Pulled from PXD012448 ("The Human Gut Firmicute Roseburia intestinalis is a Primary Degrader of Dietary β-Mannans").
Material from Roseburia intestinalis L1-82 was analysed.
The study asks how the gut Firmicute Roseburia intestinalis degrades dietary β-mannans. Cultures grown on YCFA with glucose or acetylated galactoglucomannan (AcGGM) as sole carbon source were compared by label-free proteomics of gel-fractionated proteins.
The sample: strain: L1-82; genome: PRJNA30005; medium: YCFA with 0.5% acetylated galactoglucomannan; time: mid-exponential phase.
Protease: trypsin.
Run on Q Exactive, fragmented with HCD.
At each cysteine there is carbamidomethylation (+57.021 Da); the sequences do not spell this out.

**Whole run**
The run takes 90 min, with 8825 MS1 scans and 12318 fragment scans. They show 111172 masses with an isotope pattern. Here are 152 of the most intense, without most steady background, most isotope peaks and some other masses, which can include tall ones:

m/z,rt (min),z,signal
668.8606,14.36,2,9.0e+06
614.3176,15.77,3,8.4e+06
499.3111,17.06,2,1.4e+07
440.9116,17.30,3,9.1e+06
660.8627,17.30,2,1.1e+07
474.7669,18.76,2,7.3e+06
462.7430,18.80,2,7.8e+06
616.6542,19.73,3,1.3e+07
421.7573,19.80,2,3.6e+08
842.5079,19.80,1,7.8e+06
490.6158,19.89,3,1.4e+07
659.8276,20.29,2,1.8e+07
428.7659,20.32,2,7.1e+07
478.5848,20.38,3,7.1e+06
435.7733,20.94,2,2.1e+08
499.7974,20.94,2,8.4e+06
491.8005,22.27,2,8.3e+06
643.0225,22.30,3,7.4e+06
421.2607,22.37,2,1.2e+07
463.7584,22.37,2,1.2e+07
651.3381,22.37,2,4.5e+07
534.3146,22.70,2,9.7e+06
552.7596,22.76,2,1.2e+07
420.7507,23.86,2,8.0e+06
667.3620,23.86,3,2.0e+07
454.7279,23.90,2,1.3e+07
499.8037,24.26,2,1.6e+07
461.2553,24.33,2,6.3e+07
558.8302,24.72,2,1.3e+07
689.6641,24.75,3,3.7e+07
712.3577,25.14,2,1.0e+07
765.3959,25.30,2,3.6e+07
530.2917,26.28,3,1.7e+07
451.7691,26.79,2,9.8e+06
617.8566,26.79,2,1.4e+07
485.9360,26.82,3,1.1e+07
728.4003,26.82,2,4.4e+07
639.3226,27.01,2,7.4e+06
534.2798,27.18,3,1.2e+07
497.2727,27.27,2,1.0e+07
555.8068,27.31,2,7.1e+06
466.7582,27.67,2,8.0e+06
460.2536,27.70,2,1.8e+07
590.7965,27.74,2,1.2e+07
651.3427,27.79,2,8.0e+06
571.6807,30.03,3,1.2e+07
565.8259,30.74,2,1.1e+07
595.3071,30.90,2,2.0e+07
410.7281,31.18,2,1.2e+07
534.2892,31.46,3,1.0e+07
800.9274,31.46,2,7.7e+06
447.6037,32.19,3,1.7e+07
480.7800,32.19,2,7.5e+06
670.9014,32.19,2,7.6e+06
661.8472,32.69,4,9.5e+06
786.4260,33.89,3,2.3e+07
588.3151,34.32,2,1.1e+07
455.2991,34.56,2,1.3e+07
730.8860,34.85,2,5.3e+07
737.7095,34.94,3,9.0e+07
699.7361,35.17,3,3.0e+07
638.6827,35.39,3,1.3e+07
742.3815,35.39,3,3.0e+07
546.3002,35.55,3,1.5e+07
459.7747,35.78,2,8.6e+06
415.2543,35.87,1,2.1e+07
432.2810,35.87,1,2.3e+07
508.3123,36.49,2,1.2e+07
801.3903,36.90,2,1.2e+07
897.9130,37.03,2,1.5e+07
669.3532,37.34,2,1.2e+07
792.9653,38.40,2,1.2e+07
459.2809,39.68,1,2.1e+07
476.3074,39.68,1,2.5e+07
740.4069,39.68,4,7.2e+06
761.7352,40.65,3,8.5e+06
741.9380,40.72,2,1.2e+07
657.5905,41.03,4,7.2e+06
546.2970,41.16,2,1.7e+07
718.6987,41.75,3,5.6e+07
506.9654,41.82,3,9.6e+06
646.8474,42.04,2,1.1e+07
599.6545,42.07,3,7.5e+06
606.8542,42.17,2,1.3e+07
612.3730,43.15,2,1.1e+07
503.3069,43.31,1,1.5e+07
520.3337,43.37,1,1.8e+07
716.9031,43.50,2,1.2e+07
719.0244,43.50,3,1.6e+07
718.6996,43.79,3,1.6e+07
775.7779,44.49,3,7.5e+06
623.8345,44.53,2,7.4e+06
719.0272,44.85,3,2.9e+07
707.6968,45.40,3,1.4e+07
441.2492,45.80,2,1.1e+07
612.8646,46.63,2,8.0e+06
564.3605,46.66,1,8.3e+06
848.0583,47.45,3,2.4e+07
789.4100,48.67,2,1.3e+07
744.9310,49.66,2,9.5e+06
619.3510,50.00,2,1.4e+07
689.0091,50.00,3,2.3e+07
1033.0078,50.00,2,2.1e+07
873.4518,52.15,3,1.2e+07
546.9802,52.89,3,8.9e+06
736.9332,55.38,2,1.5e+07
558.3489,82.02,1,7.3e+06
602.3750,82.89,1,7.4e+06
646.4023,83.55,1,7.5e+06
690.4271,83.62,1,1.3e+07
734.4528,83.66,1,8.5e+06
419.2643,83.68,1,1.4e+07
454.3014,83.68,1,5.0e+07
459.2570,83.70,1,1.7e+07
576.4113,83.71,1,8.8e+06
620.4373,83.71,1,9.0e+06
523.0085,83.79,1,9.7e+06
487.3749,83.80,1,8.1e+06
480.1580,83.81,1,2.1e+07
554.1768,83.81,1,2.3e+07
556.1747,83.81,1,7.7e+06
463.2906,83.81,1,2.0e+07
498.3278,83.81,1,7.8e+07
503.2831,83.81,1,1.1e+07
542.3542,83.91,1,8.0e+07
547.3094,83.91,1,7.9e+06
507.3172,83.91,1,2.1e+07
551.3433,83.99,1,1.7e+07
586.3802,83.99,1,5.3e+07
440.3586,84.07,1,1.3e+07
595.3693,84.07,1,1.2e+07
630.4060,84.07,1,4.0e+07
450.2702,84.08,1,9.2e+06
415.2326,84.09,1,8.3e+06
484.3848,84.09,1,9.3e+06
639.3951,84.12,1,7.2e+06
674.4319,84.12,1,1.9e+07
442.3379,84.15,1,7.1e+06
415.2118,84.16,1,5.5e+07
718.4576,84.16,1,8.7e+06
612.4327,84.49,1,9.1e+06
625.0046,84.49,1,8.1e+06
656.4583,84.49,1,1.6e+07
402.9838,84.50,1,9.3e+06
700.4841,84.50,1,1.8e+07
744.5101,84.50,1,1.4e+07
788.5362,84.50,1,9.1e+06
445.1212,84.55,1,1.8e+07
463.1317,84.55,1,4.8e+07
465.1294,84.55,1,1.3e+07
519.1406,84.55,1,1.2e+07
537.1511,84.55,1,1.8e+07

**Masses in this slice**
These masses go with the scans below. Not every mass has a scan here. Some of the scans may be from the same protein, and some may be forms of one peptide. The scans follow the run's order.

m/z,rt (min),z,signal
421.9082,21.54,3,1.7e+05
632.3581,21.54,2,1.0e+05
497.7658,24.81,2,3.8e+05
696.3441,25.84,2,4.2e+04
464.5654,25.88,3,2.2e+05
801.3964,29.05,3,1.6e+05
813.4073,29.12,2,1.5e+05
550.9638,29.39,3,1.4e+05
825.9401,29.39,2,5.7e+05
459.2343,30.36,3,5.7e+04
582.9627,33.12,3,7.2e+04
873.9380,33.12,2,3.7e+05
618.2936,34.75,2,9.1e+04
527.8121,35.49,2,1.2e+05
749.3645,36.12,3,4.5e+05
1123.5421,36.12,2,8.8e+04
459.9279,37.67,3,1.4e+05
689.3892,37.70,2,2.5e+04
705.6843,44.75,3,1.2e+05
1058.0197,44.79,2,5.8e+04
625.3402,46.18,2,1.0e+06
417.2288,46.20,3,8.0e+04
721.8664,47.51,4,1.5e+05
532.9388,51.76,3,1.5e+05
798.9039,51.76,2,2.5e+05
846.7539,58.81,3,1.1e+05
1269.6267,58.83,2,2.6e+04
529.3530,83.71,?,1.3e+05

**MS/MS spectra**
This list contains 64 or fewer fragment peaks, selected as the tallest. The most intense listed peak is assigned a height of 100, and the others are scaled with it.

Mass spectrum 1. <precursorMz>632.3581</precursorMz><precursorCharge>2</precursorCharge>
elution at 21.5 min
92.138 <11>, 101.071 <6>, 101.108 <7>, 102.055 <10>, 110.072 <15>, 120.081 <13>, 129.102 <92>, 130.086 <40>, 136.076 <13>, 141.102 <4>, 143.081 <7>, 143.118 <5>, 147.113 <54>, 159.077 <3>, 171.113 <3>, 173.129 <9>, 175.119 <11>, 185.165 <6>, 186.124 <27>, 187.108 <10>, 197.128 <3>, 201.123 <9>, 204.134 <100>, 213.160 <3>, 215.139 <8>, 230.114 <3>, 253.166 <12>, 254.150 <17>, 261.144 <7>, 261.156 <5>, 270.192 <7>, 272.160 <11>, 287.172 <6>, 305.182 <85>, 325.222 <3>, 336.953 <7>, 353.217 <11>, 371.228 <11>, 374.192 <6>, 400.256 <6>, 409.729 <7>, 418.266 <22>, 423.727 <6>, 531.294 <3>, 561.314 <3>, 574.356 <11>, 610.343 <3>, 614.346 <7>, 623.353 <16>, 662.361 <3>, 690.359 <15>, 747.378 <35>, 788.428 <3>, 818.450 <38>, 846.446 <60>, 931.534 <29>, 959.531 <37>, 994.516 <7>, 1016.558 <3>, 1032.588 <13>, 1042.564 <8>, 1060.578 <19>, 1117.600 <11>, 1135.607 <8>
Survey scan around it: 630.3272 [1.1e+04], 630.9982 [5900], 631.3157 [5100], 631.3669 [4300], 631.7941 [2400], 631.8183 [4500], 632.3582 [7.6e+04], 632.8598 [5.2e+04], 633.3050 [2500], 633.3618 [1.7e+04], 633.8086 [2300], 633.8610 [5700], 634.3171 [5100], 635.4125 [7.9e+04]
Ranking:
1) IRGSFEGVLTGK (confidence 99%)
Source protein: Glutamate dehydrogenase (gdh, C7G5J4)
Fragment assignments: y1 (147.113) | y2 (204.134) | y3 (305.182) | y4 (418.266) | y6 (574.356) | y10 (994.516) | b2 (270.192) | b5 (561.314) | b6 (690.359) | b7 (747.378) | b7(2+) (374.192) | b8 (846.446) | b8(2+) (423.727) | b9 (959.531) | b10 (1060.578) | b11 (1117.600) | y1-18 (129.102) | y1-17 (130.086) | y2-18 (186.124) | y2-17 (187.108) | y3-18 (287.172) | y4-18 (400.256) | b2-17 (253.166) | b10-18 (1042.564) | a6 (662.361) | a8 (818.450) | a9 (931.534) | a10 (1032.588) | p-18(2+) (623.353) | int TG (159.077) | int VL-28 (185.165) | int LT-18 (197.128) | int VL (213.160) | int LT (215.139) | int LTG-18 (254.150) | int LTG (272.160) | int GVLT (371.228) | immonium K (101.108) | immonium E (102.055) | immonium F (120.081)

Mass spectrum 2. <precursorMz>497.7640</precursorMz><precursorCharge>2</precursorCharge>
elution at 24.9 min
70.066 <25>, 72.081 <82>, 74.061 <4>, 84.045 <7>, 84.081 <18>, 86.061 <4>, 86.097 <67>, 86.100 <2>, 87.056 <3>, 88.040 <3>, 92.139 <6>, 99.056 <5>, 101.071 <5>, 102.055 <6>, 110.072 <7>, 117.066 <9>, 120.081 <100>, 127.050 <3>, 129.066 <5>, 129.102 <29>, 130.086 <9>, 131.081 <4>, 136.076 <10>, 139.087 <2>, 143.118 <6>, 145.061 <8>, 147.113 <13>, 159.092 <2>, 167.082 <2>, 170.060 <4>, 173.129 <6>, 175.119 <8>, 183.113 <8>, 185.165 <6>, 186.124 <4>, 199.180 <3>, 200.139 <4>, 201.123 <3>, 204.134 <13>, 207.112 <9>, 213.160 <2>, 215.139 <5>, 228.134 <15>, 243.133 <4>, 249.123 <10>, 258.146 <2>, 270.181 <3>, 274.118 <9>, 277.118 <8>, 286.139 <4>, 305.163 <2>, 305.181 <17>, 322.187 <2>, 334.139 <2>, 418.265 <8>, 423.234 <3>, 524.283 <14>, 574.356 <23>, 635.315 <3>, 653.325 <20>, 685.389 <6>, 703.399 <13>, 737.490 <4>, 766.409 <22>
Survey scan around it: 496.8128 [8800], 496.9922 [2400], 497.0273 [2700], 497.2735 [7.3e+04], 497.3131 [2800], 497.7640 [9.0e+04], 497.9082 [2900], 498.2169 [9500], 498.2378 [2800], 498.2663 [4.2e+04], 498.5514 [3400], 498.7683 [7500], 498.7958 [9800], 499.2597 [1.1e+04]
Compared with scan 1, the neutral mass is about 269.19 Da lighter. Recurring here: that scan's y1, y2, y3, y4 and y6.
Ranking:
1) GSFEGVLTGK (confidence 99%)
Source protein: Glutamate dehydrogenase (gdh, C7G5J4)
Fragment assignments: y1 (147.113) | y2 (204.134) | y3 (305.181) | y4 (418.265) | y6 (574.356) | y7 (703.399) | b2 (145.061) | y1-18 (129.102) | y1-17 (130.086) | y2-18 (186.124) | y7-18 (685.389) | b2-18 (127.050) | b3-18 (274.118) | a2 (117.066) | int VL-28 (185.165) | int VL (213.160) | int LT (215.139) | int FE-28 (249.123) | int GVL (270.181) | int FE (277.118) | int EGV (286.139) | int FEG (334.139) | immonium V (72.081) | immonium T (74.061) | immonium E-18 (84.045) | immonium K-17 (84.081) | immonium L/I (86.097) | immonium E (102.055) | immonium F (120.081)
Likely interfering peptide: AGVLETTFR (2+, m/z 497.27): b2 (129.066) | y1 (175.119) | b3 (228.134) | y2 (322.187) | y3 (423.234) | y4 (524.283) | y5 (653.325) | y6 (766.409)

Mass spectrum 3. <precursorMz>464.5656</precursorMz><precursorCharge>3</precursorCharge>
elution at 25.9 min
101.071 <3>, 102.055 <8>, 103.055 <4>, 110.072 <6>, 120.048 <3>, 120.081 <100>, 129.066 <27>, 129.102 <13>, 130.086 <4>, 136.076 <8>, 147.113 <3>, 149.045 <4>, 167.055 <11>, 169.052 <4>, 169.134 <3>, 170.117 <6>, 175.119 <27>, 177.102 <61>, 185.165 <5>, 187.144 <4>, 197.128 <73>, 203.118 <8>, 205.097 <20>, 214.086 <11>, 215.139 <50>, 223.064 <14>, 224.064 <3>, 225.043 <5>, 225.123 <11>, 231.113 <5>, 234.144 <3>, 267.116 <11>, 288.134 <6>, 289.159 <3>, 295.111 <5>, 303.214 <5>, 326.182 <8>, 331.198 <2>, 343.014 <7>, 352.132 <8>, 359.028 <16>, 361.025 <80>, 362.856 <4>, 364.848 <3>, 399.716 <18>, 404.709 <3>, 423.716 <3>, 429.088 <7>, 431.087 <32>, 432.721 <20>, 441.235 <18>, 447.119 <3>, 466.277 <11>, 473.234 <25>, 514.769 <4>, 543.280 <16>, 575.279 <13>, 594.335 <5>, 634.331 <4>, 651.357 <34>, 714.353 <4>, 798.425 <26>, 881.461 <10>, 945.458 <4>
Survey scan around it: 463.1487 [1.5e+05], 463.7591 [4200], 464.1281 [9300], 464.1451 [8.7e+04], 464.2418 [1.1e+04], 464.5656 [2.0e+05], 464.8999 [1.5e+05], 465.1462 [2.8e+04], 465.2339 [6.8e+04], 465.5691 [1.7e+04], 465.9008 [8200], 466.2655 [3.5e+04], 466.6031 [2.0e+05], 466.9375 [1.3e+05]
Ranking:
1) EIGFM[+15.9949]FGQYKR (confidence 99%)
Source protein: Glutamate dehydrogenase (gdh, C7G5J4)
Fragment assignments: y1 (175.119) | y2 (303.214) | y3 (466.277) | y4 (594.335) | y5 (651.357) | y5(2+) (326.182) | y6 (798.425) | y6(2+) (399.716) | y7 (945.458) | y7(2+) (473.234) | y8(3+) (364.848) | y9(2+) (575.279) | y4-17(2+) (289.159) | y5-17 (634.331) | y7-64 (881.461) | y7-64(2+) (441.235) | y9-64(2+) (543.280) | b2-18 (225.123) | a1 (102.055) | a2 (215.139) | int GFM[+15.9949] (352.132) | immonium Q (101.071) | immonium F (120.081) | immonium Y (136.076)

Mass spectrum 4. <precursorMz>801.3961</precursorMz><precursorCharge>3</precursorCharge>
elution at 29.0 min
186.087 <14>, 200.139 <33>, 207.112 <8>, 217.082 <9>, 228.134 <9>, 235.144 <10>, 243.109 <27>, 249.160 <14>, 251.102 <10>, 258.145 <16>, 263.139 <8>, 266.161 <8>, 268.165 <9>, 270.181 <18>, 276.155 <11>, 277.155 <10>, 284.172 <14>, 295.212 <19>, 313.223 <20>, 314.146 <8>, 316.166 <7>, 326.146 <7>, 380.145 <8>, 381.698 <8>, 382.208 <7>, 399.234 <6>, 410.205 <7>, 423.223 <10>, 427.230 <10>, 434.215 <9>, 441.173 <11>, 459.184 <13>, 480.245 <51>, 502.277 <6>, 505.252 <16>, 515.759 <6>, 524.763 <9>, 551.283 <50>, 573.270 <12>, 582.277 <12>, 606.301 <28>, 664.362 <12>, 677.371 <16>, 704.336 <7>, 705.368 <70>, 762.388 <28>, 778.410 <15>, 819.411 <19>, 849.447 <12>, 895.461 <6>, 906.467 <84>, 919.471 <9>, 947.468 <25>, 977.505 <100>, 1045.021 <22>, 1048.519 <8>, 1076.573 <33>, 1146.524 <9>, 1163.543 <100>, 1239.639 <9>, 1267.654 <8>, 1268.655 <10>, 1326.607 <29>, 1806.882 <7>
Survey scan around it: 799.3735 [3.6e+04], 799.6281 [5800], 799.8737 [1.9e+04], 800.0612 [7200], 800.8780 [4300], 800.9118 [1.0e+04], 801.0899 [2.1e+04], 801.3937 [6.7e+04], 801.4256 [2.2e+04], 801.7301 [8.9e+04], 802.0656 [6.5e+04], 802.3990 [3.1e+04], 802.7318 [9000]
Ranking:
1) RYNATVGGQTDYVAGANIAGFEK (confidence 99%)
Source protein: Glutamate dehydrogenase (gdh, C7G5J4)
Fragment assignments: y2 (276.155) | y3 (423.223) | y4 (480.245) | y5 (551.283) | y6 (664.362) | y7 (778.410) | y8 (849.447) | y9 (906.467) | y10 (977.505) | y11 (1076.573) | y12 (1239.639) | b3 (434.215) | b4 (505.252) | b5 (606.301) | b6 (705.368) | b7 (762.388) | b7(2+) (381.698) | b8 (819.411) | b8(2+) (410.205) | b9 (947.468) | b10 (1048.519) | b10(2+) (524.763) | b11 (1163.543) | b11(2+) (582.277) | b12 (1326.607) | y2-18 (258.145) | b10-18(2+) (515.759) | b11-17 (1146.524) | b11-18(2+) (573.270) | b13-18(2+) (704.336) | a6 (677.371) | a9 (919.471) | int NA (186.087) | int NI-28 (200.139) | int TD (217.082) | int NI (228.134) | int YV-28 (235.144) | int GGQ (243.109) | int YV (263.139) | int AGAN (314.146) | int TDY (380.145)

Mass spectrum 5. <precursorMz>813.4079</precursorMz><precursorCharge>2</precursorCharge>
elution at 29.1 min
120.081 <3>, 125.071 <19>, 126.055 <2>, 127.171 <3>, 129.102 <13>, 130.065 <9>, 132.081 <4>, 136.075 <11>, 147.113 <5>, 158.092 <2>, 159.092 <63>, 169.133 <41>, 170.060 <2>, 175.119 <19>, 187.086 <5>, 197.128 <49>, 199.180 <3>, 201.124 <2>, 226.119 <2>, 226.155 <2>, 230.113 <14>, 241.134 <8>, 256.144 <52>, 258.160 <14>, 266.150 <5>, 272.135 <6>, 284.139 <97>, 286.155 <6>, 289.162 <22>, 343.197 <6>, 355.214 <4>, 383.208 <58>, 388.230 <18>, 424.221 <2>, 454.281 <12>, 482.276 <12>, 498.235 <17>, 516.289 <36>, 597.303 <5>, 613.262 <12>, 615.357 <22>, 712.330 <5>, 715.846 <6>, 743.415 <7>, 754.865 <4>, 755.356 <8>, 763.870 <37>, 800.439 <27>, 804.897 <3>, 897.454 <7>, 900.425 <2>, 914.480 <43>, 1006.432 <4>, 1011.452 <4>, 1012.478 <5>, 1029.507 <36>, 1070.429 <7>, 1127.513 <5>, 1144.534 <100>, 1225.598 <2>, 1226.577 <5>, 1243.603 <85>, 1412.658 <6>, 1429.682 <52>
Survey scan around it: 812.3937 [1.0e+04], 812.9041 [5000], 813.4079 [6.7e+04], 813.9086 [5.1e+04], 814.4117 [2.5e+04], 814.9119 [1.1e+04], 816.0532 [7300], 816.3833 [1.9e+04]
Ranking:
1) VPWVDDNGQVQVNR (confidence 99%)
Source protein: Glutamate dehydrogenase (gdh, C7G5J4)
Fragment assignments: y1 (175.119) | y2 (289.162) | y3 (388.230) | y4 (516.289) | y5 (615.357) | y6 (743.415) | y7 (800.439) | y8 (914.480) | y9 (1029.507) | y10 (1144.534) | y11 (1243.603) | y12 (1429.682) | y13(2+) (763.870) | b2 (197.128) | b3 (383.208) | b4 (482.276) | b5 (597.303) | b6 (712.330) | b9 (1011.452) | y1-17 (158.092) | y2-17 (272.135) | y8-17 (897.454) | y9-17 (1012.478) | y10-17 (1127.513) | y11-18 (1225.598) | y11-17 (1226.577) | y12-17 (1412.658) | y13-18(2+) (754.865) | y13-17(2+) (755.356) | a2 (169.133) | a3 (355.214) | a4 (454.281) | p-17(2+) (804.897) | int PW-28 (256.144) | int WV-28 (258.160) | int PW (284.139) | int WV (286.155) | int PWVD (498.235) | int PWVDD (613.262) | immonium W (159.092)

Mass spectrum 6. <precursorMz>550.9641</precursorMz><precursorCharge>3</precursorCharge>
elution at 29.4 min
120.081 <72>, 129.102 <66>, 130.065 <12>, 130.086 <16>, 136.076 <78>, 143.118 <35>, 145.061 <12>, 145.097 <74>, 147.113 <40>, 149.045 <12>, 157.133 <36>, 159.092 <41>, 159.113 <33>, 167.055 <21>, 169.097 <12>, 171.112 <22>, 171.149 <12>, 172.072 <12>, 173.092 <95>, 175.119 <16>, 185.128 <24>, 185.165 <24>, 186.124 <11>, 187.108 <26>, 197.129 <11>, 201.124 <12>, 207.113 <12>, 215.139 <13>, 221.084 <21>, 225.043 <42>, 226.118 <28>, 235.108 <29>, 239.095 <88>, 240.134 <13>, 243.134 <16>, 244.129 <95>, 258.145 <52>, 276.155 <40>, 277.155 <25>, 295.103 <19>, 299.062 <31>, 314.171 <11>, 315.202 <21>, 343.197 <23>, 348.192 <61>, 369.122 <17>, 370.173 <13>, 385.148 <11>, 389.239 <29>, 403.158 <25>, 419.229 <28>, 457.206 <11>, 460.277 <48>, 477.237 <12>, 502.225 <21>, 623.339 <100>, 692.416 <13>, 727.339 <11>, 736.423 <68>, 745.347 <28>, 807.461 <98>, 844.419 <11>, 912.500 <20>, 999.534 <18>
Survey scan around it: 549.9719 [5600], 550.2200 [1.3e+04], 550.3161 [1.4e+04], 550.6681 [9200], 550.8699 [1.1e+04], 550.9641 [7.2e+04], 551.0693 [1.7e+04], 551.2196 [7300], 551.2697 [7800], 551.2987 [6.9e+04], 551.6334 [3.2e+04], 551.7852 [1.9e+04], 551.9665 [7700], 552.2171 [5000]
Ranking:
1) TAAVSGSGNVAIYAIEK (confidence 99%)
Source protein: Glutamate dehydrogenase (gdh, C7G5J4)
Fragment assignments: y1 (147.113) | y2 (276.155) | y3 (389.239) | y4 (460.277) | y5 (623.339) | y6 (736.423) | y7 (807.461) | b2 (173.092) | b3 (244.129) | b4 (343.197) | b9 (745.347) | b10 (844.419) | y1-18 (129.102) | y1-17 (130.086) | y2-18 (258.145) | b3-18 (226.118) | b9-18 (727.339) | a2 (145.097) | a4 (315.202) | int AV-28 (143.118) | int SG (145.061) | int AI-28 (157.133) | int VS-28 (159.113) | int VS-18 (169.097) | int AV (171.112) | int GN (172.072) | int AI (185.128) | int VS (187.108) | int YA-28 (207.113) | int IE-28 (215.139) | int YA (235.108) | int IE (243.134) | int IY (277.155) | int AIE (314.171) | int AIY (348.192) | int AIYA (419.229) | int YAIE (477.237) | immonium Y (136.076)

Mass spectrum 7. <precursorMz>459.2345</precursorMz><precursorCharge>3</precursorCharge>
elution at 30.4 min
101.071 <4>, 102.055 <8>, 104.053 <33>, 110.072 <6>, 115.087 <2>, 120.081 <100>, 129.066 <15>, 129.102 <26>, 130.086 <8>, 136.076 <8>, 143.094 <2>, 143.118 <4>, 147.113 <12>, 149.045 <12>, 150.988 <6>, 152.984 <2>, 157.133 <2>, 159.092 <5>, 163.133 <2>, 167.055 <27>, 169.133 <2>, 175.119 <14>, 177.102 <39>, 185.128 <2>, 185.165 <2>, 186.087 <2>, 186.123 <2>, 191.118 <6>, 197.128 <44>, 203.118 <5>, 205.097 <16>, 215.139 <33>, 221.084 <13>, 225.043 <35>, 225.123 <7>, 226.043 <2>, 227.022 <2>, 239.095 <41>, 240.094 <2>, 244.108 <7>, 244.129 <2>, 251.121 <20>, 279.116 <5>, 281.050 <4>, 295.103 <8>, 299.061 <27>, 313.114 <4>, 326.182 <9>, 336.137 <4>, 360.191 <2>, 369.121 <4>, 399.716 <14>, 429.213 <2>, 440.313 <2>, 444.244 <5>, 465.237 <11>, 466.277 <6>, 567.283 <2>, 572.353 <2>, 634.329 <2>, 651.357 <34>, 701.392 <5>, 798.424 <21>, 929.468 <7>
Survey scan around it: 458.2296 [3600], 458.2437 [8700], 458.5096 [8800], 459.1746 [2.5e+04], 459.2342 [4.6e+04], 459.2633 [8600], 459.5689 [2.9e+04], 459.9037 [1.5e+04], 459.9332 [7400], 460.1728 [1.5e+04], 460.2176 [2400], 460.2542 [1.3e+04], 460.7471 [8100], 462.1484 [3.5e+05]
Against scan 3, the neutral mass is about 15.99 Da lighter. Shared peaks include that scan's y1, y3, y5, y5(2+), y6 and y6(2+). Shifted by that mass, divided by the ion's charge: scan 3's y7 to 929.468, y7(2+) to 465.237, y9(2+) to 567.283.
Ranking:
1) EIGFMFGQYKR (confidence 99%)
Source protein: Glutamate dehydrogenase (gdh, C7G5J4)
Fragment assignments: y1 (175.119) | y3 (466.277) | y5 (651.357) | y5(2+) (326.182) | y6 (798.424) | y6(2+) (399.716) | y7 (929.468) | y7(2+) (465.237) | y9(2+) (567.283) | y5-17 (634.329) | b2-18 (225.123) | b4-18 (429.213) | a1 (102.055) | a2 (215.139) | int GF-28 (177.102) | int GQ (186.087) | int GF (205.097) | int FM-28 (251.121) | int FM (279.116) | int GFM (336.137) | immonium Q (101.071) | immonium M (104.053) | immonium F (120.081) | immonium Y (136.076)

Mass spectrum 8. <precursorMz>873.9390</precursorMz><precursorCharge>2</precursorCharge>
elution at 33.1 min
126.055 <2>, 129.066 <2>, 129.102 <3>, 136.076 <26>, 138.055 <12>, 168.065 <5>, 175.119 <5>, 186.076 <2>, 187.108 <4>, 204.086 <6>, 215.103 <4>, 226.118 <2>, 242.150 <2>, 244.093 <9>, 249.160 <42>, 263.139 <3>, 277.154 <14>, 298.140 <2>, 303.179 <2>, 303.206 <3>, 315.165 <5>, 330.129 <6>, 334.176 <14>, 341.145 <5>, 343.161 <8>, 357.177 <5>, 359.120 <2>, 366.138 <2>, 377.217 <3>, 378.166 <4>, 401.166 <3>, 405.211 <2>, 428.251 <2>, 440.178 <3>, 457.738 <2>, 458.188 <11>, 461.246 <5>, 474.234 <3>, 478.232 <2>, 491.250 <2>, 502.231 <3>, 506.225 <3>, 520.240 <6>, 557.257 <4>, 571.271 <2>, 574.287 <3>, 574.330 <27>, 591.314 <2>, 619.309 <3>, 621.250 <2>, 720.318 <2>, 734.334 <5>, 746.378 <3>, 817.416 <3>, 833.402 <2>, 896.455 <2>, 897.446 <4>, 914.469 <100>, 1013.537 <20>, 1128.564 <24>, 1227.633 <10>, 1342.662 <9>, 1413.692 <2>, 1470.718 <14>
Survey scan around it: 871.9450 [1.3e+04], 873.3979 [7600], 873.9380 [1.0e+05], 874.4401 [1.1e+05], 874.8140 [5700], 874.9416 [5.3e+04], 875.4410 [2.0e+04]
Ranking:
1) YIGADVDVPAGDIGTGAR (confidence 99%)
Source protein: Glutamate dehydrogenase (gdh, C7G5J4)
Fragment assignments: y1 (175.119) | y3 (303.179) | y5 (461.246) | y6 (574.330) | y8 (746.378) | y9 (817.416) | y10 (914.469) | y10(2+) (457.738) | y11 (1013.537) | y12 (1128.564) | y13 (1227.633) | y14 (1342.662) | y15 (1413.692) | y16 (1470.718) | b2 (277.154) | b3 (334.176) | b4 (405.211) | b5 (520.240) | b6 (619.309) | b7 (734.334) | b8 (833.402) | y10-18 (896.455) | y10-17 (897.446) | b5-18 (502.231) | a2 (249.160) | a4 (377.217) | a6 (591.314) | int GA (129.066) | int DV-28 (187.108) | int DV (215.103) | int PAG (226.118) | int IGA (242.150) | int GAD (244.093) | int DVD (330.129) | int PAGD (341.145) | int GADV (343.161) | int IGAD (357.177) | int ADVD (401.166) | immonium Y (136.076)

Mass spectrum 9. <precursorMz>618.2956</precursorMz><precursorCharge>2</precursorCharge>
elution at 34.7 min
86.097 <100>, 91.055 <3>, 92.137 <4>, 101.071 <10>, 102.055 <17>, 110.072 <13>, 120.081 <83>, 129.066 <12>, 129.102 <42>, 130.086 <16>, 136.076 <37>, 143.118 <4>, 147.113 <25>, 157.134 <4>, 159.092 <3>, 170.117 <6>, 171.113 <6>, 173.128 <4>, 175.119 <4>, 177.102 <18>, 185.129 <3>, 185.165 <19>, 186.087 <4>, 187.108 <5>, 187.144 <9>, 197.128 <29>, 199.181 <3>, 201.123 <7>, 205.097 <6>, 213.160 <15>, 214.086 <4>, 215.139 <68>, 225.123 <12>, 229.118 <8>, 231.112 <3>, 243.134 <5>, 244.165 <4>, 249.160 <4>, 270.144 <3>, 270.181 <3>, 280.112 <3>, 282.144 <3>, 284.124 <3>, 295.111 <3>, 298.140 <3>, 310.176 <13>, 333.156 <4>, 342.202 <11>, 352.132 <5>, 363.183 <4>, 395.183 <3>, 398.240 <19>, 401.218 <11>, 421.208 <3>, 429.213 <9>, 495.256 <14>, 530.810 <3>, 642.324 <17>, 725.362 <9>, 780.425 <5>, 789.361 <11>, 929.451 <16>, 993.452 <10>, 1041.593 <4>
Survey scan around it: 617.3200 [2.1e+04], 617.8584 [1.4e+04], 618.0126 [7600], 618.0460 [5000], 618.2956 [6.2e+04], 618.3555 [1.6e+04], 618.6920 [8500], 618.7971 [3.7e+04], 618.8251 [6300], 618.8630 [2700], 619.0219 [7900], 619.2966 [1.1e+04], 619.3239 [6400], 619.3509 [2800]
Compared with scan 3, the neutral mass is about 156.10 Da lighter. Moved by the same mass: that scan's y2 to 147.113 (y1 here), y3 to 310.176 (y2 here), y5 to 495.256 (y4 here), y6 to 642.324 (y5 here), y7 to 789.361 (y6 here).
Ranking:
1) EIGFM[+15.9949]FGQYK (confidence 99%)
Source protein: Glutamate dehydrogenase (gdh, C7G5J4)
Fragment assignments: y1 (147.113) | y2 (310.176) | y4 (495.256) | y5 (642.324) | y6 (789.361) | y6(2+) (395.183) | y8 (993.452) | b2 (243.134) | y1-18 (129.102) | y1-17 (130.086) | y3-17 (421.208) | y6-64 (725.362) | y6-64(2+) (363.183) | y8-64 (929.451) | b2-18 (225.123) | b3-18 (282.144) | b4-18 (429.213) | a1 (102.055) | a2 (215.139) | int IG-28 (143.118) | int IG (171.113) | int GF-28 (177.102) | int GQ (186.087) | int GF (205.097) | int FM[+15.9949] (295.111) | int FGQ (333.156) | int GFM[+15.9949] (352.132) | immonium L/I (86.097) | immonium Q (101.071) | immonium F (120.081) | immonium Y (136.076)

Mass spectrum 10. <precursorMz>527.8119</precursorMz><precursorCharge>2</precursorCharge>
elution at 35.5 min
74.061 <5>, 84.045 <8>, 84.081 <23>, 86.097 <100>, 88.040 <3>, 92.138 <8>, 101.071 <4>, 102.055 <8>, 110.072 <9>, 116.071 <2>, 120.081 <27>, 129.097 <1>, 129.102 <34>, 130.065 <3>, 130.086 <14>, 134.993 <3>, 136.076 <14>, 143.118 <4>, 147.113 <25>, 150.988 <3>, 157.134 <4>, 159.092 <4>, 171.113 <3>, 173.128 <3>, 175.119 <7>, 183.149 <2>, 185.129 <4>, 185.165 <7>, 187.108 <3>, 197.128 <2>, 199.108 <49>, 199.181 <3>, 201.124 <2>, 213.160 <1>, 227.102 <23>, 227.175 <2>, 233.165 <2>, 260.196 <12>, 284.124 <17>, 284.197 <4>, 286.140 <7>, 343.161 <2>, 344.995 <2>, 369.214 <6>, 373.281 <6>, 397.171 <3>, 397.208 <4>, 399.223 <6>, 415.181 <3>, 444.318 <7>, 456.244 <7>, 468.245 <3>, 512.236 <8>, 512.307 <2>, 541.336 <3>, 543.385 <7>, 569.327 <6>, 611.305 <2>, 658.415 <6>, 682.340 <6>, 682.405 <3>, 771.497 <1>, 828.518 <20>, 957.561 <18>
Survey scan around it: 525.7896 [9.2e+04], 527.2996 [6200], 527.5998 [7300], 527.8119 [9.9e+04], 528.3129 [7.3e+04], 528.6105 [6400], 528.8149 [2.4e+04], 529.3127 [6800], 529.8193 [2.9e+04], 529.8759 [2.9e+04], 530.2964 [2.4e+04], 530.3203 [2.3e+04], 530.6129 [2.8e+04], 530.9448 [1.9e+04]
Ranking:
1) PEGIDVALLK (confidence 99%)
Source protein: Glutamate dehydrogenase (gdh, C7G5J4)
Fragment assignments: y1 (147.113) | y2 (260.196) | y3 (373.281) | y4 (444.318) | y5 (543.385) | y6 (658.415) | y7 (771.497) | y8 (828.518) | y9 (957.561) | b2 (227.102) | b3 (284.124) | b4 (397.208) | b5 (512.236) | b6 (611.305) | b7 (682.340) | y1-18 (129.102) | y1-17 (130.086) | a2 (199.108) | a4 (369.214) | int GI-28 (143.118) | int AL-28 (157.134) | int GI (171.113) | int AL (185.129) | int LL-28 (199.181) | int LL (227.175) | int VAL (284.197) | int GID (286.140) | int IDVA (399.223) | int EGID (415.181) | immonium E-18 (84.045) | immonium K-17 (84.081) | immonium L/I (86.097) | immonium D (88.040) | immonium E (102.055)

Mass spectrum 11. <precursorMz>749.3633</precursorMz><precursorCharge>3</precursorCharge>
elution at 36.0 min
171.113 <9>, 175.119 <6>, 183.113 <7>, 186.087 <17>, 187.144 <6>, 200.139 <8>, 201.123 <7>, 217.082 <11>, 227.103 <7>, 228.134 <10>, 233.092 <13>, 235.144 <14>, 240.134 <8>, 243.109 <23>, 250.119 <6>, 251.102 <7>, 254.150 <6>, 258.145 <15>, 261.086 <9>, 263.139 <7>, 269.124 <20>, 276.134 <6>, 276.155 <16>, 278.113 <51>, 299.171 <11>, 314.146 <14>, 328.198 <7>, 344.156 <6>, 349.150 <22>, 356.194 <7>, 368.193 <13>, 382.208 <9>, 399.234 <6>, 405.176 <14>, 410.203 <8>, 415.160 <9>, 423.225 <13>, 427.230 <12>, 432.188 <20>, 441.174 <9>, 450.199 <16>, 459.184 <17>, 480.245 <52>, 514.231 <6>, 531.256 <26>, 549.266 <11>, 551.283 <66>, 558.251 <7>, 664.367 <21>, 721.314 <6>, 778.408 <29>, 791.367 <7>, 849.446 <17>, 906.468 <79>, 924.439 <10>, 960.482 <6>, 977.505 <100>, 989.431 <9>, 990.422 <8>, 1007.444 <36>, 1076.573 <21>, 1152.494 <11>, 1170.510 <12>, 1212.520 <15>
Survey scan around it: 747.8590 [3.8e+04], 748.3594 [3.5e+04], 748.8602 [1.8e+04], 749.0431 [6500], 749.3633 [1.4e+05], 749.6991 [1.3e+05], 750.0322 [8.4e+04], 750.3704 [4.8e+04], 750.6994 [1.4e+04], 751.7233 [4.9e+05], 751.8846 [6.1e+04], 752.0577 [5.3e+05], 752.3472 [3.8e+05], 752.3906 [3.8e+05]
Against scan 4, the neutral mass is about 156.10 Da lighter. Recurring here: scan 4's y4, y5, y6, y7, y8, y9, y10 and y11. Moved by the same mass: scan 4's b3 to 278.113 (b2 here), b4 to 349.150 (b3 here), b5 to 450.199 (b4 here), b6 to 549.266 (b5 here), b9 to 791.367 (b8 here).
Ranking:
1) YNATVGGQTDYVAGANIAGFEK (confidence 99%)
Source protein: Glutamate dehydrogenase (gdh, C7G5J4)
Fragment assignments: y2 (276.155) | y3 (423.225) | y4 (480.245) | y5 (551.283) | y6 (664.367) | y7 (778.408) | y8 (849.446) | y9 (906.468) | y10 (977.505) | y11 (1076.573) | b2 (278.113) | b3 (349.150) | b4 (450.199) | b5 (549.266) | b8 (791.367) | b10 (1007.444) | b11 (1170.510) | y2-18 (258.145) | y10-17 (960.482) | b2-17 (261.086) | b4-18 (432.188) | b5-18 (531.256) | b10-18 (989.431) | b10-17 (990.422) | b11-18 (1152.494) | a2 (250.119) | int VA (171.113) | int TV-18 (183.113) | int NA (186.087) | int NI-28 (200.139) | int TV (201.123) | int TD (217.082) | int NI (228.134) | int YV-28 (235.144) | int GGQ (243.109) | int YV (263.139) | int AGF (276.134) | int ANI (299.171) | int AGAN (314.146) | int GGQT (344.156) | int GANI (356.194) | int AGFE (405.176)

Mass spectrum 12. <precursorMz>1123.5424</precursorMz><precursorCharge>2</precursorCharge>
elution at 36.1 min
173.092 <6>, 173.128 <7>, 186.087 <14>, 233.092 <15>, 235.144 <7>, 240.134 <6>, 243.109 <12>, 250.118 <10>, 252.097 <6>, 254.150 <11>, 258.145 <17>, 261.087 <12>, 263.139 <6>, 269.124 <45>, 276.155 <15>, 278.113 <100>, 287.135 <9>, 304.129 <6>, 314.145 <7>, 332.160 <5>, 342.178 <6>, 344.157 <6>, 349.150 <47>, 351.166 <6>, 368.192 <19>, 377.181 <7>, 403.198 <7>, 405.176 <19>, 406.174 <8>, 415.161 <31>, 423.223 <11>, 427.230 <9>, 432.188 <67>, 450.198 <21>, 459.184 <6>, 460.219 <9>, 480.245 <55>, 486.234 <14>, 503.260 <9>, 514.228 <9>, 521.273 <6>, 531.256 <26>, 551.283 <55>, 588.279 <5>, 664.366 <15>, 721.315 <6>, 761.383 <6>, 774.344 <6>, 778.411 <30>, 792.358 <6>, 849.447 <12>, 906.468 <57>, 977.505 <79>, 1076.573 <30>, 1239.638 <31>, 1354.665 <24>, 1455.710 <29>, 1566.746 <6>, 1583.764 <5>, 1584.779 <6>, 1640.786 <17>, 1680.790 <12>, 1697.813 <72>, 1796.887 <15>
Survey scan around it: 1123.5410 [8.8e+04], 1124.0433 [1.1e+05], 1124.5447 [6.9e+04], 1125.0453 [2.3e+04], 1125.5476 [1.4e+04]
The same neutral mass as scan 11, in a different charge state and at about the same time. Recurring here: scan 11's y4, y5, y6, y7, y8, y9, y10 and y11.
Ranking:
1) YNATVGGQTDYVAGANIAGFEK (confidence 99%)
Source protein: Glutamate dehydrogenase (gdh, C7G5J4)
Fragment assignments: y2 (276.155) | y3 (423.223) | y4 (480.245) | y5 (551.283) | y6 (664.366) | y7 (778.411) | y8 (849.447) | y9 (906.468) | y10 (977.505) | y11 (1076.573) | y12 (1239.638) | y13 (1354.665) | y14 (1455.710) | y15 (1583.764) | y16 (1640.786) | y17 (1697.813) | y18 (1796.887) | b2 (278.113) | b3 (349.150) | b4 (450.198) | y2-18 (258.145) | y7-17 (761.383) | y15-17 (1566.746) | y17-17 (1680.790) | b2-17 (261.087) | b4-18 (432.188) | b5-18 (531.256) | b6-18 (588.279) | b8-17 (774.344) | a2 (250.118) | int AT (173.092) | int NA (186.087) | int YV-28 (235.144) | int GGQ (243.109) | int YV (263.139) | int NAT-18 (269.124) | int NAT (287.135) | int AGAN (314.145) | int VGGQ (342.178) | int GGQT (344.157) | int AGFE (405.176) | y15 isotope (1584.779)

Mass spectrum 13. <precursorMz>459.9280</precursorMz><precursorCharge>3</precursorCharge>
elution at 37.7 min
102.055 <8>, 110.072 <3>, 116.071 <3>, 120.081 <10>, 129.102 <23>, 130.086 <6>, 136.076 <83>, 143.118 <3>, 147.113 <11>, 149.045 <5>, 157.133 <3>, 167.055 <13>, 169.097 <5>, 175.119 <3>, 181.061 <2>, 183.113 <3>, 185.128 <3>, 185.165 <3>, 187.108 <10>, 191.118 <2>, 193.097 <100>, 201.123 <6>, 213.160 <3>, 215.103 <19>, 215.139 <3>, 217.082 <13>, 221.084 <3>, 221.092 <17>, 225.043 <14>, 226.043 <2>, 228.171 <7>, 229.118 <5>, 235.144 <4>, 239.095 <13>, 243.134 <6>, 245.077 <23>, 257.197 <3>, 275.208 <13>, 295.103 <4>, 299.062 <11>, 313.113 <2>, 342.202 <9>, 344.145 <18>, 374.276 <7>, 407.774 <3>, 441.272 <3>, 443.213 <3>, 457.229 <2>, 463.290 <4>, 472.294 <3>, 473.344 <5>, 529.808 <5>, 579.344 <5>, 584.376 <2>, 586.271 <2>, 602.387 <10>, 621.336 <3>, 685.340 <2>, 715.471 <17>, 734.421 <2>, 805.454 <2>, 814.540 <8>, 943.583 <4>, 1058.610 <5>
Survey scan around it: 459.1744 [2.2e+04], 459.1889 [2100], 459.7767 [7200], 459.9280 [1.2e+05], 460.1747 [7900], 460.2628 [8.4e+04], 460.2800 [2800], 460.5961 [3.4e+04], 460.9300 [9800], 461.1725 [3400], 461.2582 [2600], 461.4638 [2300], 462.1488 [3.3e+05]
Ranking:
1) GYVDEVLEVVKK (confidence 99%)
Source protein: Glutamate dehydrogenase (gdh, C7G5J4)
Fragment assignments: y1 (147.113) | y2 (275.208) | y3 (374.276) | y4 (473.344) | y5 (602.387) | y6 (715.471) | y7 (814.540) | y7(2+) (407.774) | y8 (943.583) | y8(2+) (472.294) | y9 (1058.610) | y9(2+) (529.808) | y10(2+) (579.344) | b2 (221.092) | y1-18 (129.102) | y1-17 (130.086) | y2-18 (257.197) | y5-18 (584.376) | y8-18(2+) (463.290) | a2 (193.097) | int VL-28 (185.165) | int VD-28 (187.108) | int EV-28 (201.123) | int VL (213.160) | int VD (215.103) | int LE-28 (215.139) | int DE-28 (217.082) | int VK (228.171) | int EV (229.118) | int LE (243.134) | int DE (245.077) | int EVL (342.202) | int VDE (344.145) | int VLEV (441.272) | int VDEV (443.213) | int DEVL (457.229) | immonium E (102.055) | immonium Y (136.076)

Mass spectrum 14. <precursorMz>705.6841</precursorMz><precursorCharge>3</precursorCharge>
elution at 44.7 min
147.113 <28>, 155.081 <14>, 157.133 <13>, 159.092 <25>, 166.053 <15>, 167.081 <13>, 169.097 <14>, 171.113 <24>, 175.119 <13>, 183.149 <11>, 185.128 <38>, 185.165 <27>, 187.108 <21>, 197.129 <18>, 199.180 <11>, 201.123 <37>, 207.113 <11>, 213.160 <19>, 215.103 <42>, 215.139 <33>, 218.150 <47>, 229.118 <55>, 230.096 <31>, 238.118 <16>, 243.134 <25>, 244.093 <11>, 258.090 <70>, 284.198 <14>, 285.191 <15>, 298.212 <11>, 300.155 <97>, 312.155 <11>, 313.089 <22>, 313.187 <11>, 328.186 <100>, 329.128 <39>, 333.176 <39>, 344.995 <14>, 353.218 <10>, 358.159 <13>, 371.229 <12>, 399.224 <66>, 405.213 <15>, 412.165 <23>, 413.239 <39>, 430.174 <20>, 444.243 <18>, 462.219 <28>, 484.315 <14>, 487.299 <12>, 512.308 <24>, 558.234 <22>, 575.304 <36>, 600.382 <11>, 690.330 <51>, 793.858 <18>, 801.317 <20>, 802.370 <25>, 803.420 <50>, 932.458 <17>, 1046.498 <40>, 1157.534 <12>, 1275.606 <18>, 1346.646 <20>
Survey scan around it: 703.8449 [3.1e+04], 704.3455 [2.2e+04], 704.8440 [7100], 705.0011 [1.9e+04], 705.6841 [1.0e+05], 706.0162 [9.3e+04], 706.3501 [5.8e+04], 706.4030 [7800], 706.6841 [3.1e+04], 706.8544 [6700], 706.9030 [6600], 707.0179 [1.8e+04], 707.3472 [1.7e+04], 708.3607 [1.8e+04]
Ranking:
1) VDLALPCATQNELDLEDAK (confidence 99%)
Source protein: Glutamate dehydrogenase (gdh, C7G5J4)
Fragment assignments: y1 (147.113) | y2 (218.150) | y3 (333.176) | y4 (462.219) | y5 (575.304) | y6 (690.330) | y7 (803.420) | y8 (932.458) | y9 (1046.498) | y11 (1275.606) | y12 (1346.646) | y14(2+) (802.370) | b2 (215.103) | b3 (328.186) | b4 (399.224) | b5 (512.308) | y2-17 (201.123) | y10-17 (1157.534) | y14-17(2+) (793.858) | a2 (187.108) | a4 (371.229) | a5 (484.315) | int LA-28 (157.133) | int LA (185.128) | int EL-28 (215.139) | int DL (229.118) | int PC-28 (230.096) | int EL (243.134) | int NE (244.093) | int PC (258.090) | int LAL (298.212) | int DLA (300.155) | int PCA (329.128) | int ELD (358.159) | int DLAL (413.239) | int PCAT (430.174) | int PCATQ (558.234)

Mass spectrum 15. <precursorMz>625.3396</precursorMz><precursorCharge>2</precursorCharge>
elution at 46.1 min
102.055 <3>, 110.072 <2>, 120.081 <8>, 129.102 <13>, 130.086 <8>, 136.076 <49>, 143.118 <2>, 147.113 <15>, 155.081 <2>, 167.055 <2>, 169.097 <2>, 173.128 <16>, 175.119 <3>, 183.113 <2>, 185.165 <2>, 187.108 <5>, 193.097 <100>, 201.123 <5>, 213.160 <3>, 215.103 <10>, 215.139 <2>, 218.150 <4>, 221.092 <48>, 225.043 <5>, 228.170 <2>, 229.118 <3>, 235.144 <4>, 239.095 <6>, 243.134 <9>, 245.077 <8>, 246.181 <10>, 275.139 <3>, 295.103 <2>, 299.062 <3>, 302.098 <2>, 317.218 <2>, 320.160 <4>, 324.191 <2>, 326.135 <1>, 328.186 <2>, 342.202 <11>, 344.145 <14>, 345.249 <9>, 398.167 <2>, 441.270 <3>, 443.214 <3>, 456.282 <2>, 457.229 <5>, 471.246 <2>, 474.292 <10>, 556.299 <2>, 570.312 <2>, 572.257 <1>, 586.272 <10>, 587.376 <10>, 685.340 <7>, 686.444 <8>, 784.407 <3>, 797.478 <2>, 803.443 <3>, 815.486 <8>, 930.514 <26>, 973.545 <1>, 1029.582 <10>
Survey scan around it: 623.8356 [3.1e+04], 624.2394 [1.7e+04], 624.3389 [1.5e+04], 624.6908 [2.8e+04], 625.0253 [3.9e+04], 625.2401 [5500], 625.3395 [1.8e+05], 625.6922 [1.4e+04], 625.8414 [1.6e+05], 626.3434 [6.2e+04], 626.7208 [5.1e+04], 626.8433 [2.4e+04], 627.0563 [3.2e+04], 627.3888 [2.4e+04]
Against scan 13, this peptide measures about 128.10 Da lighter. Recurring here: scan 13's b2 and y1. Shifted by that mass: scan 13's y3 to 246.181 (y2 here), y4 to 345.249 (y3 here), y5 to 474.292 (y4 here), y6 to 587.376 (y5 here), y7 to 686.444 (y6 here).
Ranking:
1) GYVDEVLEVVK (confidence 99%)
Source protein: Glutamate dehydrogenase (gdh, C7G5J4)
Fragment assignments: y1 (147.113) | y2 (246.181) | y3 (345.249) | y4 (474.292) | y5 (587.376) | y6 (686.444) | y7 (815.486) | y8 (930.514) | y9 (1029.582) | b2 (221.092) | b3 (320.160) | y1-18 (129.102) | y1-17 (130.086) | y2-18 (228.170) | y4-18 (456.282) | y7-18 (797.478) | a2 (193.097) | int VL-28 (185.165) | int VD-28 (187.108) | int EV-28 (201.123) | int VL (213.160) | int VD (215.103) | int LE-28 (215.139) | int EV (229.118) | int LE (243.134) | int DE (245.077) | int EVL-18 (324.191) | int VDE-18 (326.135) | int EVV (328.186) | int EVL (342.202) | int VDE (344.145) | int VLEV (441.270) | int VDEV (443.214) | int DEVL (457.229) | int EVLE (471.246) | immonium E (102.055) | immonium Y (136.076)

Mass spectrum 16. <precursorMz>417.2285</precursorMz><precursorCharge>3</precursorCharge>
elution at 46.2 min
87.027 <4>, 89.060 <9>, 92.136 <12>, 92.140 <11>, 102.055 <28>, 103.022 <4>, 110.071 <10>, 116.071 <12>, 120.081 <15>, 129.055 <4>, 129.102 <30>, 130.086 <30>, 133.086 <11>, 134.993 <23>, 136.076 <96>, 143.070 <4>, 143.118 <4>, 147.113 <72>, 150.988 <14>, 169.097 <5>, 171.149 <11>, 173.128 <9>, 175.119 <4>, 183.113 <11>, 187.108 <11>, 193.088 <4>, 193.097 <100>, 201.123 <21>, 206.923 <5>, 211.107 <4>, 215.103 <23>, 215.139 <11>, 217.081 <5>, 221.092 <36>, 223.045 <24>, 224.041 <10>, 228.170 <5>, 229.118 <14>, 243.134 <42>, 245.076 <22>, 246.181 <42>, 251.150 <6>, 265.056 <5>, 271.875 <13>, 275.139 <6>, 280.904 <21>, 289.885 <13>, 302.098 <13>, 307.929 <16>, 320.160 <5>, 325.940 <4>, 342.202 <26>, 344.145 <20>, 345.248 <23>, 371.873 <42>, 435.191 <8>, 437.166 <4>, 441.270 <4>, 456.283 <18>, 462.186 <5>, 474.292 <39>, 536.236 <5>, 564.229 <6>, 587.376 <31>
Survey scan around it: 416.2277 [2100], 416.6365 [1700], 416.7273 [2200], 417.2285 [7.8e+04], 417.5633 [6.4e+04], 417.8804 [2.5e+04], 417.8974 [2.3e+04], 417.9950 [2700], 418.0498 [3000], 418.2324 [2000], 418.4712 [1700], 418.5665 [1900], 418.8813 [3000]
The same neutral mass as scan 15, at another charge and at about the same time. Recurring here: that scan's b2, b3, y1, y2, y3, y4 and y5.
Ranking:
1) GYVDEVLEVVK (confidence 99%)
Source protein: Glutamate dehydrogenase (gdh, C7G5J4)
Fragment assignments: y1 (147.113) | y2 (246.181) | y3 (345.248) | y3(2+) (173.128) | y4 (474.292) | y5 (587.376) | b2 (221.092) | b3 (320.160) | b4 (435.191) | b5 (564.229) | y1-18 (129.102) | y1-17 (130.086) | y2-18 (228.170) | y4-18 (456.283) | a2 (193.097) | a5 (536.236) | int VD-28 (187.108) | int EV-28 (201.123) | int EV-18 (211.107) | int VD (215.103) | int LE-28 (215.139) | int DE-28 (217.081) | int EV (229.118) | int LE (243.134) | int DE (245.076) | int EVL (342.202) | int VDE (344.145) | int VLEV (441.270) | immonium E (102.055) | immonium Y (136.076)

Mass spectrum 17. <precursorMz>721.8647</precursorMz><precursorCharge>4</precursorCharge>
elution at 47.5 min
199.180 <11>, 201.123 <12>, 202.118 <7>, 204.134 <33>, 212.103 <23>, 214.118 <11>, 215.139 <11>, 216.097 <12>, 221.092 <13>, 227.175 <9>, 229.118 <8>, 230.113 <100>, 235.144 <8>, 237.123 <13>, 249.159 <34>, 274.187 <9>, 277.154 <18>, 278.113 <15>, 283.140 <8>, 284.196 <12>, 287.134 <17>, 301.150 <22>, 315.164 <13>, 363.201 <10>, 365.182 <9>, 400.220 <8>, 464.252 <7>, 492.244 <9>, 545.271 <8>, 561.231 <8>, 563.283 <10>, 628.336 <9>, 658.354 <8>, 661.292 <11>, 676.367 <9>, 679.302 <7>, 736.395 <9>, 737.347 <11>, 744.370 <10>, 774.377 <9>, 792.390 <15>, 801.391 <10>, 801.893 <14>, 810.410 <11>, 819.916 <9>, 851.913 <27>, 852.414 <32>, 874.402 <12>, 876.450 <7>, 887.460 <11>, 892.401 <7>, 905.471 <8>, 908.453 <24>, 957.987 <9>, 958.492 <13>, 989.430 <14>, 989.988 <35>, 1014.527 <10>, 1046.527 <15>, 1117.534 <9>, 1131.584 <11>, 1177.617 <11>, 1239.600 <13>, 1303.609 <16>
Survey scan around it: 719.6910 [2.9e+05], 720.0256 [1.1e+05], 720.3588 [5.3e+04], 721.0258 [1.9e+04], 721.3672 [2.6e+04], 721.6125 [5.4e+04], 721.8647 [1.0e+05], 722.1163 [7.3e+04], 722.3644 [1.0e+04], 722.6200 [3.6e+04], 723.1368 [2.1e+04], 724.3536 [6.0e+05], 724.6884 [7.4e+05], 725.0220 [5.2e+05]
Ranking:
1) TQATGYGLLYLTNALWKDHGM[+15.9949]SLEGK via the M+1 peak (confidence 99%)
Source protein: Glutamate dehydrogenase (gdh, C7G5J4)
Fragment assignments: y2 (204.134) | y7 (737.347) | y8 (874.402) | y9 (989.430) | y10 (1117.534) | y11 (1303.609) | y13(2+) (744.370) | y14(2+) (801.391) | y15(2+) (851.913) | y16(2+) (908.453) | y17(2+) (989.988) | y18(2+) (1046.527) | y20(2+) (1131.584) | b2 (230.113) | b3 (301.150) | b7 (679.302) | b8 (792.390) | b9 (905.471) | y3-18 (315.164) | y8-64 (810.410) | y15-64(2+) (819.916) | y16-64(2+) (876.450) | y17-64(2+) (957.987) | y18-64(2+) (1014.527) | b2-18 (212.103) | b3-18 (283.140) | b7-18 (661.292) | b8-18 (774.377) | b9-18 (887.460) | a2 (202.118) | int LL-28 (199.180) | int SL (201.123) | int LT (215.139) | int TN (216.097) | int GY (221.092) | int LL (227.175) | int LY-28 (249.159) | int LY (277.154) | int GYG (278.113) | int GLL (284.196) | int TNA (287.134) | int LTNA (400.220) | int YLTN (492.244) | y14(2+) isotope (801.893) | y15(2+) isotope (852.414) | y17-64(2+) isotope (958.492)

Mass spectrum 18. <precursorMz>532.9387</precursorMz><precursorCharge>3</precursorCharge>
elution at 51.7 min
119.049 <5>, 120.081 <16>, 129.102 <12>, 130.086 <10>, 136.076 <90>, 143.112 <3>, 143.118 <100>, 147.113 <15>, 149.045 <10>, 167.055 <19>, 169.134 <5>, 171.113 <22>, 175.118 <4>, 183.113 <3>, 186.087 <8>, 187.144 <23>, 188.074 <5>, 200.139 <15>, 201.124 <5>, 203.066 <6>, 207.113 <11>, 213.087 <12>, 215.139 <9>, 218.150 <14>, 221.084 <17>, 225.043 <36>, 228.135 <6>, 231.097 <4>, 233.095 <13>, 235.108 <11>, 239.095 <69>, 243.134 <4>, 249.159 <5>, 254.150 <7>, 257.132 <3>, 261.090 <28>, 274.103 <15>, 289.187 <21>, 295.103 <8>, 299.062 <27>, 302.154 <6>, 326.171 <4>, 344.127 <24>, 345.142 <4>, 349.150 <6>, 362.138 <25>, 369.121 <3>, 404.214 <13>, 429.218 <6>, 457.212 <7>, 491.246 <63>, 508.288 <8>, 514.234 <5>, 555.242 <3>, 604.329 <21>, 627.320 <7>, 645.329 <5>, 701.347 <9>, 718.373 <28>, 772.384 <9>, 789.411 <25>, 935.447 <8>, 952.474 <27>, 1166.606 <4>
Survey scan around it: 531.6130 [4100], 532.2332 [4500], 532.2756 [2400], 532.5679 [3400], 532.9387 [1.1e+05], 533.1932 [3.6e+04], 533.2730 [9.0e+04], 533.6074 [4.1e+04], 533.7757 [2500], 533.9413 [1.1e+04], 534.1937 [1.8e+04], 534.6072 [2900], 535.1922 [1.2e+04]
Ranking:
1) GIMETIYANISDAAK (confidence 99%)
Source protein: Glutamate dehydrogenase (gdh, C7G5J4)
Fragment assignments: y1 (147.113) | y2 (218.150) | y3 (289.187) | y4 (404.214) | y5 (491.246) | y6 (604.329) | y7 (718.373) | y8 (789.411) | y9 (952.474) | y11 (1166.606) | b2 (171.113) | b3 (302.154) | b6 (645.329) | y1-18 (129.102) | y1-17 (130.086) | y2-18 (200.139) | y2-17 (201.124) | y7-17 (701.347) | y8-17 (772.384) | y9-17 (935.447) | b5-18 (514.234) | b6-18 (627.320) | a2 (143.118) | int AN (186.087) | int TI-28 (187.144) | int SD (203.066) | int YA-28 (207.113) | int ET-18 (213.087) | int TI (215.139) | int NI (228.135) | int ET (231.097) | int ME-28 (233.095) | int YA (235.108) | int ME (261.090) | int SDA (274.103) | int MET-18 (344.127) | int SDAA (345.142) | int YAN (349.150) | int MET (362.138) | immonium Y (136.076)

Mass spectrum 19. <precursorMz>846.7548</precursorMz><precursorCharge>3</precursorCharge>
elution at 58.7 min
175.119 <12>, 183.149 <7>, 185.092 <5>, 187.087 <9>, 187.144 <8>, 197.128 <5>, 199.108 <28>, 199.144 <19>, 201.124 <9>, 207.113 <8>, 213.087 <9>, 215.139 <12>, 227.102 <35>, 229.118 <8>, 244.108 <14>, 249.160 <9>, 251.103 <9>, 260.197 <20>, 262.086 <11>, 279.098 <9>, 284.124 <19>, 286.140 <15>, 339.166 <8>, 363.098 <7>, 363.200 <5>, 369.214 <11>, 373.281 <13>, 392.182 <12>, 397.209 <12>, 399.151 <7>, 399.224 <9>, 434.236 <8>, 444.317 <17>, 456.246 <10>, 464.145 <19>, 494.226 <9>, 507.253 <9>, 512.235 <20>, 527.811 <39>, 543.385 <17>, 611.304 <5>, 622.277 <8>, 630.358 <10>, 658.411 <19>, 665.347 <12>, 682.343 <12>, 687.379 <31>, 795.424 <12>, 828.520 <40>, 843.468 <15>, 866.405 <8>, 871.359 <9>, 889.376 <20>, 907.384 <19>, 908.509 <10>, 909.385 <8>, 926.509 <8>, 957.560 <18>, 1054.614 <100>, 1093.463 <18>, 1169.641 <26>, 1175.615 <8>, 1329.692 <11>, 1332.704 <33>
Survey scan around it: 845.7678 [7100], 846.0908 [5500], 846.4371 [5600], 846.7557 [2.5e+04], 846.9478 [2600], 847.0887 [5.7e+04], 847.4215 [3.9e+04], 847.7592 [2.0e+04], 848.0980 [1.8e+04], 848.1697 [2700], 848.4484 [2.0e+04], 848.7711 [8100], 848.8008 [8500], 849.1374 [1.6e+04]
Compared with scan 10, the neutral mass is about 1483.63 Da heavier. Recurring here: that scan's y2, y3, y4, y5, y6, y8 and y9.
Ranking:
1) VVTCSDSTGWIYDPEGIDVALLK (confidence 99%)
Source protein: Glutamate dehydrogenase (gdh, C7G5J4)
Fragment assignments: y2 (260.197) | y3 (373.281) | y3(2+) (187.144) | y4 (444.317) | y5 (543.385) | y6 (658.411) | y8 (828.520) | y9 (957.560) | y10 (1054.614) | y10(2+) (527.811) | y11 (1169.641) | y12 (1332.704) | b2 (199.144) | b9 (907.384) | b10 (1093.463) | b9-18 (889.376) | int DP-28 (185.092) | int PE-28 (199.108) | int VT (201.124) | int DP (213.087) | int PE (227.102) | int ID (229.118) | int GW (244.108) | int YD-28 (251.103) | int TC (262.086) | int YD (279.098) | int PEG (284.124) | int GID (286.140) | int CSD (363.098) | int IYD (392.182) | int PEGI (397.209) | int DPEG (399.151) | int IDVA (399.224) | int TCSD (464.145) | int PEGID (512.235) | int PEGIDV (611.304)

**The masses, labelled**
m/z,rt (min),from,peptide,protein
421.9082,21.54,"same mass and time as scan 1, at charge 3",IRGSFEGVLTGK,gdh
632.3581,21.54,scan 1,IRGSFEGVLTGK,gdh
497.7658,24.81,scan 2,GSFEGVLTGK,gdh
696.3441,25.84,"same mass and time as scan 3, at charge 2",EIGFM[+15.9949]FGQYKR,gdh
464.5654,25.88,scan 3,EIGFM[+15.9949]FGQYKR,gdh
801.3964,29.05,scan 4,RYNATVGGQTDYVAGANIAGFEK,gdh
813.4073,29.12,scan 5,VPWVDDNGQVQVNR,gdh
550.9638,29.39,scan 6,TAAVSGSGNVAIYAIEK,gdh
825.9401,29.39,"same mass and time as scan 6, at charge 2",TAAVSGSGNVAIYAIEK,gdh
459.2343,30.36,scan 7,EIGFMFGQYKR,gdh
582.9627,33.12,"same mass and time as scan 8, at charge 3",YIGADVDVPAGDIGTGAR,gdh
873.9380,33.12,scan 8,YIGADVDVPAGDIGTGAR,gdh
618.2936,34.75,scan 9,EIGFM[+15.9949]FGQYK,gdh
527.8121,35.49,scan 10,PEGIDVALLK,gdh
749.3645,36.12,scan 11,YNATVGGQTDYVAGANIAGFEK,gdh
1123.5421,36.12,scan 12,YNATVGGQTDYVAGANIAGFEK,gdh
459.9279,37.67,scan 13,GYVDEVLEVVKK,gdh
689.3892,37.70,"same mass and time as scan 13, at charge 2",GYVDEVLEVVKK,gdh
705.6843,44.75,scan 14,VDLALPCATQNELDLEDAK,gdh
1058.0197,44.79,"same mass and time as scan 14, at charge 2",VDLALPCATQNELDLEDAK,gdh
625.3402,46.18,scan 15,GYVDEVLEVVK,gdh
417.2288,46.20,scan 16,GYVDEVLEVVK,gdh
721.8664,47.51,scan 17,TQATGYGLLYLTNALWKDHGM[+15.9949]SLEGK via the M+1 peak,gdh
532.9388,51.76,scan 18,GIMETIYANISDAAK,gdh
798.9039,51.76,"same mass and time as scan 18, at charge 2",GIMETIYANISDAAK,gdh
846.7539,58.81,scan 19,VVTCSDSTGWIYDPEGIDVALLK,gdh
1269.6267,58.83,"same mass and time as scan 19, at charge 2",VVTCSDSTGWIYDPEGIDVALLK,gdh
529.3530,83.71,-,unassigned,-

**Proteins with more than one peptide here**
- Scans 1, 2, 3, 4, 5, 6, 7, 8, 9, 10, 11, 12, 13, 14, 15, 16, 17, 18 and 19: 16 peptides of Glutamate dehydrogenase (gdh, C7G5J4). These scans cover residues 2-13, 63-76, 155-195, 206-248, 256-278, 315-333 and 404-441 of its 452 residues.